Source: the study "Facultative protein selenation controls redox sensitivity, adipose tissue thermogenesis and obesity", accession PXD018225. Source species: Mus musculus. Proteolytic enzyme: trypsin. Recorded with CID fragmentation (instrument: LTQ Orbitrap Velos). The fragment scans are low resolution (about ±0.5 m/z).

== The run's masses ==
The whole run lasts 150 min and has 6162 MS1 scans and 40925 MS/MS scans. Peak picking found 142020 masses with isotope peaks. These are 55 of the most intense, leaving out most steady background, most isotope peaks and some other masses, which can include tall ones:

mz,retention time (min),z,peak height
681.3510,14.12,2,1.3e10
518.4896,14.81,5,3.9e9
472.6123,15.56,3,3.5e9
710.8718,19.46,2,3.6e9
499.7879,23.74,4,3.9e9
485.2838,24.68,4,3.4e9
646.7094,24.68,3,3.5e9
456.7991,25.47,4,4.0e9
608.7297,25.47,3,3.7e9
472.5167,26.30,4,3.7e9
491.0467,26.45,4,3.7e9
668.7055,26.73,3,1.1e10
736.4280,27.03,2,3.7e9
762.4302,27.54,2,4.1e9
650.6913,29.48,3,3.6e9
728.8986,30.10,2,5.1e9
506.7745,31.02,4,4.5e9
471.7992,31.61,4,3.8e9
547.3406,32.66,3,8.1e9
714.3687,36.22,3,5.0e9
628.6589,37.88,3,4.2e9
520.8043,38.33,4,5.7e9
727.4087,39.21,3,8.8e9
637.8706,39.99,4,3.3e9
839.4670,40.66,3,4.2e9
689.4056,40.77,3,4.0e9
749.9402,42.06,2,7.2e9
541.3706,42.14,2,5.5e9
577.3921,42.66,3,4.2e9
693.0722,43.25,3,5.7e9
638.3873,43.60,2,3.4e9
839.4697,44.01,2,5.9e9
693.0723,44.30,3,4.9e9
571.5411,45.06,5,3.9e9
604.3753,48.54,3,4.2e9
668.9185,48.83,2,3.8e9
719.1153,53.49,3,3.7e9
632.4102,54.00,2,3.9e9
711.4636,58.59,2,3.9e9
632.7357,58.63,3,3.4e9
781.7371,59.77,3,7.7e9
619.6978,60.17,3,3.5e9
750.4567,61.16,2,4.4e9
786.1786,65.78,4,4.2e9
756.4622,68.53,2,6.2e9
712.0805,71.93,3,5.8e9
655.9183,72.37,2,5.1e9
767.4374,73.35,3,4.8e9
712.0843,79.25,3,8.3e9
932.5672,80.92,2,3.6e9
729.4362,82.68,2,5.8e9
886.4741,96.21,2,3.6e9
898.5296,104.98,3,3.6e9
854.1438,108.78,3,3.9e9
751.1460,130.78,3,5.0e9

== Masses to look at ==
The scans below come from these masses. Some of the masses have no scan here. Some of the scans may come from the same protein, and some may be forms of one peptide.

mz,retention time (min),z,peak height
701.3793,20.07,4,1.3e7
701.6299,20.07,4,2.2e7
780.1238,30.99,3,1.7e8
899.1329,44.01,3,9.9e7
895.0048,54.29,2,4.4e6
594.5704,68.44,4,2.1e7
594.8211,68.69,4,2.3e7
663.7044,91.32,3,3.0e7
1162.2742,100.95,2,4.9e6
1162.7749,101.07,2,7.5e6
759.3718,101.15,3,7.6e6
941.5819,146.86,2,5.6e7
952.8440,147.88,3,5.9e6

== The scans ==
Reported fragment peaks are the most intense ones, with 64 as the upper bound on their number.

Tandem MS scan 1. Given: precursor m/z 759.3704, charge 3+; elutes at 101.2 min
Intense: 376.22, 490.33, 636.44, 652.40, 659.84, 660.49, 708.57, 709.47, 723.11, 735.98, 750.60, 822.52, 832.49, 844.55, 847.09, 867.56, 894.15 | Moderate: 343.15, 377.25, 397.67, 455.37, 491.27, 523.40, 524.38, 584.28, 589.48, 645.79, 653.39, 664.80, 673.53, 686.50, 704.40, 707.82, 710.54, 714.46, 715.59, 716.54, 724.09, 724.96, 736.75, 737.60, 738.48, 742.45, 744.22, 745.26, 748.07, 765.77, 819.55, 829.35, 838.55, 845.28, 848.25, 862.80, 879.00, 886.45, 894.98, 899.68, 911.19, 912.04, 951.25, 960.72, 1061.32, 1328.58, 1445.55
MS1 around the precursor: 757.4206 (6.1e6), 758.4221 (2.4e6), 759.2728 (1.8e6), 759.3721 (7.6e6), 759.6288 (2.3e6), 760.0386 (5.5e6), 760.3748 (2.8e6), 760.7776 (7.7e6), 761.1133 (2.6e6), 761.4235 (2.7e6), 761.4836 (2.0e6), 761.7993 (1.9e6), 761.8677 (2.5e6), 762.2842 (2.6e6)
Peptide call: C(nem)ILEGNNC(nem)TFVQDVNK(tmt)
Match confidence: probable
From: Poly(A) RNA polymerase, mitochondrial (Mtpap, Q9D0D3)
Peak assignments:
490.33,y2
894.15,b14^2
723.11,b11^2
376.22,y1
847.09,y12^2
832.49,y5
844.55,b13^2
704.40,y4 or y9^2
951.25,b15^2
589.48,y3
491.27,y2 M+1
455.37,b3
584.28,b4
673.53,b10^2

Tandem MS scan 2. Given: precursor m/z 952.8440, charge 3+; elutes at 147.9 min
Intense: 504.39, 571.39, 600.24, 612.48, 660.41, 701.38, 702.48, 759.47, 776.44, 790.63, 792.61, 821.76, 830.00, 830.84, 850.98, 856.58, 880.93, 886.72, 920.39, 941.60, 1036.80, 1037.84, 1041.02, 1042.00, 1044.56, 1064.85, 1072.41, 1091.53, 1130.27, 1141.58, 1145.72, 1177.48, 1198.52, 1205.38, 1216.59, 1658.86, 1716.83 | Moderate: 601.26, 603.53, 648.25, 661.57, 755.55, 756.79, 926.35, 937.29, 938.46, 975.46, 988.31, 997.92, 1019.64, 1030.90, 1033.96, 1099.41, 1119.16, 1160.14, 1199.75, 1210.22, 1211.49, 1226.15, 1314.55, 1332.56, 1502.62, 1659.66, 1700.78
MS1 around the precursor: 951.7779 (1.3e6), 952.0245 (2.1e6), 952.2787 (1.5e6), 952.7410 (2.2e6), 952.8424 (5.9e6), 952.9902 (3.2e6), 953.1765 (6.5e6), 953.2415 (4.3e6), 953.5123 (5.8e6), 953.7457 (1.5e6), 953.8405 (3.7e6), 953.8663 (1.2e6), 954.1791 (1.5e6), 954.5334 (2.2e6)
Peptide call: (tmt)-ILSVIGEC(nem)LDNFGPGC(nem)VGVQK(tmt)
Match confidence: probable
From: Poly(A) RNA polymerase, mitochondrial (Mtpap, Q9D0D3)
Peak assignments:
830.00,b12^2
1141.58,y8
1177.48,b19^2
759.47,y5
504.39,y2
941.60,b7
571.39,y8^2
660.41,y4
1658.86,b12
1198.52,y9
1044.56,y7
755.55,b5
661.57,y4 M+1
1659.66,b12 M+1
603.53,y3

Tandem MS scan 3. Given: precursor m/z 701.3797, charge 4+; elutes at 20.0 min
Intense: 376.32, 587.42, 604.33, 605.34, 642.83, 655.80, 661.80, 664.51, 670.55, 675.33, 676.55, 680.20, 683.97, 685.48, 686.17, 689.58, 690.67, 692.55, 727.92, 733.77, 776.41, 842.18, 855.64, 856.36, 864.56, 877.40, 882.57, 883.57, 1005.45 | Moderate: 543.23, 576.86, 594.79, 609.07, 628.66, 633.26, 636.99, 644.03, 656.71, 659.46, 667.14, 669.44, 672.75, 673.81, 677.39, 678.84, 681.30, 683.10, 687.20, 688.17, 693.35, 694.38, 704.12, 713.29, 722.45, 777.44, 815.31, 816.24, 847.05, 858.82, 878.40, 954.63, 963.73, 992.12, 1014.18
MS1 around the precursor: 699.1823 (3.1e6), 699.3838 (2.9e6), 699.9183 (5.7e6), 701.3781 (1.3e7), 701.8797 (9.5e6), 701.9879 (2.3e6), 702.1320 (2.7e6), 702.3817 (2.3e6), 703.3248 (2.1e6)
Peptide call: (tmt)-QRETQSVDRLPSTPTTTAC(nem)K(tmt)
Match confidence: confident
From: La-related protein 4B (Larp4b, Q6A0A2)
Peak assignments:
604.33,y2
675.33,y3
642.83,b15^3
776.41,y4
877.40,y5
587.42,b8^2 or y2-NH3
605.34,y2 M+1
376.32,y1
963.73,b15^2
1014.18,b16^2
777.44,y4 M+1
878.40,y5 M+1

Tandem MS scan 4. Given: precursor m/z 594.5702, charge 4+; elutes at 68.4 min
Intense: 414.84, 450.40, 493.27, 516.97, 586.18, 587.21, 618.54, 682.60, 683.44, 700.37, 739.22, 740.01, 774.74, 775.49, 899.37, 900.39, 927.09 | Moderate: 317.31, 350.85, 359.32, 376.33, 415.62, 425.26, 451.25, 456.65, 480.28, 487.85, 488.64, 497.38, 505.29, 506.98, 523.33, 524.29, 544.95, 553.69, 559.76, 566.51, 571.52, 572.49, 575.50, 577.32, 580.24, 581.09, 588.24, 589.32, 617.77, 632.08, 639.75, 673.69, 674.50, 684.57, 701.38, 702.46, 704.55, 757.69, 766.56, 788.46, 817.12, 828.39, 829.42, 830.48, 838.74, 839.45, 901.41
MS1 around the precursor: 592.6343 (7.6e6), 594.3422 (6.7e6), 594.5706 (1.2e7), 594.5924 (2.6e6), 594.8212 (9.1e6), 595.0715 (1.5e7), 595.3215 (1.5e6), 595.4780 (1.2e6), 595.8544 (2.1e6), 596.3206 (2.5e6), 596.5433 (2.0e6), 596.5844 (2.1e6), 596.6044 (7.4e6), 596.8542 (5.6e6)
Peptide call: (tmt)-EC(nem)LQALEFLHANQVIHR
Match confidence: confident
From: Serine/threonine-protein kinase PAK 2 (Pak2, Q8CIN4)
Peak assignments:
682.60,y11^2
774.74,y13^2
739.22,y12^2
414.84,b4^2
450.40,b5^2
516.97,y13^3
587.21,b2
700.37,b3
899.37,b5
617.77,y10^2
425.26,y3
828.39,b4
588.24,b2 M+1
838.74,y14^2
487.85,y8^2
766.56,y6
359.32,b1

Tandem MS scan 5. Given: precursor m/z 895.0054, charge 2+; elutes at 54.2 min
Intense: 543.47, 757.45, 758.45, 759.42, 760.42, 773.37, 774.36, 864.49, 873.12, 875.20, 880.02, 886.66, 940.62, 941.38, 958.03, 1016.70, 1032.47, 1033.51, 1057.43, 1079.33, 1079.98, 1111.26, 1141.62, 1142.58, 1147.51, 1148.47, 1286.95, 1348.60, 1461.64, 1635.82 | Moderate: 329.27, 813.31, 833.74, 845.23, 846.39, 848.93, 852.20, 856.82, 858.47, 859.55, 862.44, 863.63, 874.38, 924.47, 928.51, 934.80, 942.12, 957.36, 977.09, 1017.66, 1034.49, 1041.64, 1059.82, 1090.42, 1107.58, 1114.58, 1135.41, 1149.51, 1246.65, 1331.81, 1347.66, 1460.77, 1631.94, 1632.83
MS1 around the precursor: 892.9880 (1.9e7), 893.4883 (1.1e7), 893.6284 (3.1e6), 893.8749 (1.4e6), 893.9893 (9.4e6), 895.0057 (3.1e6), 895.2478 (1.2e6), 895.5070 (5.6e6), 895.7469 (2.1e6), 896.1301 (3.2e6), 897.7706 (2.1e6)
Peptide call: (tmt)-VITVDGNIC(nem)SGK(tmt)
Match confidence: confident
From: NADH dehydrogenase [ubiquinone] 1 alpha subcomplex subunit 10, mitochondrial (Ndufa10, Q99LC3)
Peak assignments:
757.45,b5
1032.47,y7
1147.51,y8
543.47,b3
1460.77,y11
957.36,y6-H2O
928.51,b7
1347.66,y10
329.27,b1
1246.65,y9
1041.64,b8

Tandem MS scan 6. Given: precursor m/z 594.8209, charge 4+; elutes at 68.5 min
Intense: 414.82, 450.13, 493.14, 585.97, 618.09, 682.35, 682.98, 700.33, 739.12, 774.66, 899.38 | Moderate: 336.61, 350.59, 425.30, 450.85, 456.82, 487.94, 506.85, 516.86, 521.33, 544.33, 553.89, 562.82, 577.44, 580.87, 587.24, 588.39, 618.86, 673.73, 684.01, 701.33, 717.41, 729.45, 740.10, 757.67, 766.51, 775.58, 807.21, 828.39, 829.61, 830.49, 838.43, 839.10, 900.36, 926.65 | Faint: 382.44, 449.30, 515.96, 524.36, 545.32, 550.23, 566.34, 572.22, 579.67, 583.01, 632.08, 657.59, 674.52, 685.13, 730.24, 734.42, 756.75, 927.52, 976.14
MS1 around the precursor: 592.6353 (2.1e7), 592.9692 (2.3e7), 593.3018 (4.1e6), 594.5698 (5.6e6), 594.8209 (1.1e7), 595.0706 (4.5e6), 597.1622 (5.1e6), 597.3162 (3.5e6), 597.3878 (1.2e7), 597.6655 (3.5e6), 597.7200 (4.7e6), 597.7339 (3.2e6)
Peptide call: (tmt)-EC(nem)LQALEFLHANQVIHR isolated at M+1
Match confidence: confident
From: Serine/threonine-protein kinase PAK 2 (Pak2, Q8CIN4)
Peak assignments:
774.66,y13^2
739.12,y12^2
682.35,y11^2
618.09,y10^2
414.82,b4^2
700.33,b3
493.14,y12^3
899.38,b5
587.24,b2
516.86,y13^3
926.65,b13^2
828.39,b4
425.30,y3
487.94,y8^2
900.36,b5 M+1
544.33,y9^2
588.39,b2 M+1
838.43,y14^2
766.51,y6
524.36,y4
976.14,b14^2

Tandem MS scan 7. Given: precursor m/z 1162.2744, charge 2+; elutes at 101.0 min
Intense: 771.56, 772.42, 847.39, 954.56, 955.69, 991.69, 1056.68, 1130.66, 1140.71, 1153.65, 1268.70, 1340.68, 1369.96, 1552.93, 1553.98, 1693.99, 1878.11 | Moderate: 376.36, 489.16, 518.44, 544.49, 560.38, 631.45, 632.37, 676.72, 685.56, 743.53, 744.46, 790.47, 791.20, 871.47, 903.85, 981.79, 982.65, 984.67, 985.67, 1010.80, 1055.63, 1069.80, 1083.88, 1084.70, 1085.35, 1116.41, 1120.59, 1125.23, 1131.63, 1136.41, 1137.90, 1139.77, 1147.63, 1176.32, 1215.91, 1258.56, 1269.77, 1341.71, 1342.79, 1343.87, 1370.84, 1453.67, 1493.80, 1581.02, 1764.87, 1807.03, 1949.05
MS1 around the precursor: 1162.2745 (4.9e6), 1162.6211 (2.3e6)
Peptide call: (tmt)-LAK(tmt)PLSSLTPLILAAK(tmt)
Match confidence: probable
Lower-ranked matches: (tmt)-LAK(tmt)PLSSLTPLIIAAK(tmt) [unlikely]
I/L variants: identical fragment masses.
From: Serine/threonine-protein kinase PAK 2 (Pak2, Q8CIN4) (or a close relative)
Peak assignments for the leading candidate:
771.56,b3
1552.93,y13
955.69,y14^2
954.56,y7
1369.96,b9
772.42,b3 M+1
1268.70,b8
631.45,y4
903.85,b13^2
518.44,y3
1370.84,b9 M+1
685.56,b9^2
376.36,y1
1269.77,b8 M+1
981.79,b5
1055.63,y8
744.46,y5
743.53,a3
1137.90,b7-H2O

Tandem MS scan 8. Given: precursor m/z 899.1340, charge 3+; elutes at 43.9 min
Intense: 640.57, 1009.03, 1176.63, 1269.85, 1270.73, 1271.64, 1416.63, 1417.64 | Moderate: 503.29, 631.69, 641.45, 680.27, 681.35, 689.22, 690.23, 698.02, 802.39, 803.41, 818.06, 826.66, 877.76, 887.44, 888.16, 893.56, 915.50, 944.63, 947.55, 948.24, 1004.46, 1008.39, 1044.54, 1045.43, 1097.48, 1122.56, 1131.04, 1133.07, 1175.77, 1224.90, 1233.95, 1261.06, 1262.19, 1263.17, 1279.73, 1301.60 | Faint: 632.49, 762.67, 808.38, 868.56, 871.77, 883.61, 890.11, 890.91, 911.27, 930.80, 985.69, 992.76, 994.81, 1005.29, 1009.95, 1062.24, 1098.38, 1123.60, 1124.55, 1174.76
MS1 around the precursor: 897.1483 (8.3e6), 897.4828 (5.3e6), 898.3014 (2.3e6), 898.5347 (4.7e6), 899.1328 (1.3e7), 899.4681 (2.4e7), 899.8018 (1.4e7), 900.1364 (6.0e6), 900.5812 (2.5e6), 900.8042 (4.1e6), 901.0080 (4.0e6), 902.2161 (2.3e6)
Peptide call: (tmt)-DSAWILEQEDK(tmt)NQPFSSSR
Match confidence: confident
From: Poly(A) RNA polymerase, mitochondrial (Mtpap, Q9D0D3)
Peak assignments:
640.57,y9^2
1416.63,b10
1417.64,b10 M+1
680.27,y6
689.22,b4
826.66,y12^2
802.39,b5
698.02,y10^2
944.63,b12^2
1008.39,b13^2
1004.46,y15^2
1261.06,b18^2
1044.54,b7
947.55,y14^2
681.35,y6 M+1
803.41,b5 M+1
1301.60,b9
915.50,b6
690.23,b4 M+1
1279.73,y9
503.29,b3
808.38,y7

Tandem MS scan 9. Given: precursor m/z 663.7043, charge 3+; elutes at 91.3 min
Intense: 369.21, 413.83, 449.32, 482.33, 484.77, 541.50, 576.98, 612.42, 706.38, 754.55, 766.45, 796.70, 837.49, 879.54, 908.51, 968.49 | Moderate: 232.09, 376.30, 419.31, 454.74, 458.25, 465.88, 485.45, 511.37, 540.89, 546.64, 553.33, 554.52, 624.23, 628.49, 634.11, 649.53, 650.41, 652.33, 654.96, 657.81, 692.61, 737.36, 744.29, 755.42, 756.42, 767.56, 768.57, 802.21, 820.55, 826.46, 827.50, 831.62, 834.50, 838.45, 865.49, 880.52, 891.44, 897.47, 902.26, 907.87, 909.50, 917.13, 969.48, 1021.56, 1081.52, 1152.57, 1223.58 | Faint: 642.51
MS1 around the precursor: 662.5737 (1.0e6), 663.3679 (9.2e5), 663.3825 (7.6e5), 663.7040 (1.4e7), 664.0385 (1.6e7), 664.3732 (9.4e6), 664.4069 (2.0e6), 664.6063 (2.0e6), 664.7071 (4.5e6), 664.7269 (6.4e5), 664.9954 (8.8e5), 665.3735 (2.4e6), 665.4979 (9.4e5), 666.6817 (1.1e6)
Peptide call: (tmt)-C(nem)PSIAAAIAAVNALHGR
Match confidence: confident
From: RNA-binding protein 39 (Rbm39, Q8VH51)
Peak assignments:
576.98,b9^2
484.77,b7^2
837.49,y8
541.50,b8^2
908.51,y9
754.55,b13^2
968.49,b7
766.45,y7
413.83,b5^2
879.54,b15^2
612.42,b10^2
369.21,y3
482.33,y4
838.45,y8 M+1
553.33,y5
767.56,y7 M+1
826.46,b5
909.50,y9 M+1
897.47,b6
969.48,b7 M+1
1021.56,y10
650.41,y6-NH3
802.21,b14-H2O^2
454.74,y9^2
511.37,y10^2 or y16^3
1081.52,b8
907.87,b16^2
419.31,y8^2
232.09,y2
827.50,b5 M+1
737.36,b4-H2O
554.52,y5 M+1
1223.58,b10
624.23,b3-H2O
820.55,y8-NH3
1152.57,b9
657.81,parent-H2O^3
458.25,b1

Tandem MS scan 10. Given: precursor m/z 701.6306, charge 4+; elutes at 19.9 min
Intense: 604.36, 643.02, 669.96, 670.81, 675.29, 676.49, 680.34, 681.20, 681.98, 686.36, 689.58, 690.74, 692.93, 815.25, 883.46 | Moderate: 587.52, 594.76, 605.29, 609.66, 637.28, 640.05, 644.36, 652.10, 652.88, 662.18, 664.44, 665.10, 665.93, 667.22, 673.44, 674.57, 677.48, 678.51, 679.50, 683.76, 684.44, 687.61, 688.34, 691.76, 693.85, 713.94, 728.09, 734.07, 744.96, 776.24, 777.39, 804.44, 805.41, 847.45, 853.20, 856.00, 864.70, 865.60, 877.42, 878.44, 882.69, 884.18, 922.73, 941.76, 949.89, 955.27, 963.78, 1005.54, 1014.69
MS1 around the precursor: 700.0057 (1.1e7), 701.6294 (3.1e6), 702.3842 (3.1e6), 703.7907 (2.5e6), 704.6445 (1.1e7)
Peptide call: (tmt)-QRETQSVDRLPSTPTTTAC(nem)K(tmt) isolated at M+1
Match confidence: confident
From: La-related protein 4B (Larp4b, Q6A0A2)
Peak assignments:
675.29,y3
604.36,y2
643.02,b3 or b15^3
776.24,y4
605.29,y2 M+1
877.42,y5
777.39,y4 M+1
922.73,y14^2
665.10,b9^2

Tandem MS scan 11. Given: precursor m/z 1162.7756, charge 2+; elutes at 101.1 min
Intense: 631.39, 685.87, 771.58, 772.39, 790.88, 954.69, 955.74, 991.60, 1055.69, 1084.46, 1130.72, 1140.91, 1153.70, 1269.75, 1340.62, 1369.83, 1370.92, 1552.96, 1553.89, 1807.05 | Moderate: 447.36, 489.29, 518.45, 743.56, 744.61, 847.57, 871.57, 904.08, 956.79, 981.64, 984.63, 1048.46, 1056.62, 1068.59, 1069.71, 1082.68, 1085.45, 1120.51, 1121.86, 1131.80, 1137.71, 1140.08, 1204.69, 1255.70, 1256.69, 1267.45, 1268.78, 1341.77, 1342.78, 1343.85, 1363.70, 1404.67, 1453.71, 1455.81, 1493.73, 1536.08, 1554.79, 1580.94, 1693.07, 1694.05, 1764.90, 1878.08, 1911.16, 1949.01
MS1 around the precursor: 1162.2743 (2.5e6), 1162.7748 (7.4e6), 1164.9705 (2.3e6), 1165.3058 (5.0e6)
Peptide call: (tmt)-LAK(tmt)PLSSLTPLILAAK(tmt) isolated at M+1
Match confidence: probable
Lower-ranked matches: (tmt)-LAK(tmt)PLSSLTPLIIAAK(tmt) isolated at M+1 [unlikely]
I/L variants: identical fragment masses.
From: Serine/threonine-protein kinase PAK 2 (Pak2, Q8CIN4) (or a close relative)
Peak assignments for the leading candidate:
955.74,y14^2
771.58,b3
1552.96,y13
1369.83,b9
991.60,y15^2
1370.92,b9 M+1
954.69,y7
1055.69,y8
631.39,y4
1268.78,b8
1137.71,b7-H2O
981.64,b5
518.45,y3
744.61,y5
447.36,y2
1455.81,y12
1255.70,y10
1068.59,b6
743.56,a3
1693.07,b12
1056.62,y8 M+1
1069.71,b6 M+1

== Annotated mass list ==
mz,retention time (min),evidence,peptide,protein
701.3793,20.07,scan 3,(tmt)-QRETQSVDRLPSTPTTTAC(nem)K(tmt),Larp4b
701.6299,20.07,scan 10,(tmt)-QRETQSVDRLPSTPTTTAC(nem)K(tmt) isolated at M+1,Larp4b
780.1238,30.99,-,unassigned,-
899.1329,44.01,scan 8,(tmt)-DSAWILEQEDK(tmt)NQPFSSSR,Mtpap
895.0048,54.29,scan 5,(tmt)-VITVDGNIC(nem)SGK(tmt),Ndufa10
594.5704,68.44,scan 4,(tmt)-EC(nem)LQALEFLHANQVIHR,Pak2
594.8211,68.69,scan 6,(tmt)-EC(nem)LQALEFLHANQVIHR isolated at M+1,Pak2
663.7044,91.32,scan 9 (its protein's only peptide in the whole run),(tmt)-C(nem)PSIAAAIAAVNALHGR,Rbm39 (rests on one peptide)
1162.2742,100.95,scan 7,(tmt)-LAK(tmt)PLSSLTPLILAAK(tmt),Pak2 (or a close relative)
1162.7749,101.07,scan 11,(tmt)-LAK(tmt)PLSSLTPLILAAK(tmt) isolated at M+1,Pak2 (or a close relative)
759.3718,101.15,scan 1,C(nem)ILEGNNC(nem)TFVQDVNK(tmt),Mtpap
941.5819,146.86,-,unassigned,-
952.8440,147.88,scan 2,(tmt)-ILSVIGEC(nem)LDNFGPGC(nem)VGVQK(tmt),Mtpap

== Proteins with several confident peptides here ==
- Scans 1, 2 and 8: 3 peptides of Poly(A) RNA polymerase, mitochondrial (Mtpap, Q9D0D3). These scans cover residues 287-307, 415-430 and 507-525 of its 585 residues.
- Scans 4, 6, 7 and 11: 2 peptides of Serine/threonine-protein kinase PAK 2 (Pak2, Q8CIN4). These scans cover residues 351-367 and 502-517 of its 524 residues. 1 of the peptides could also come from a close relative.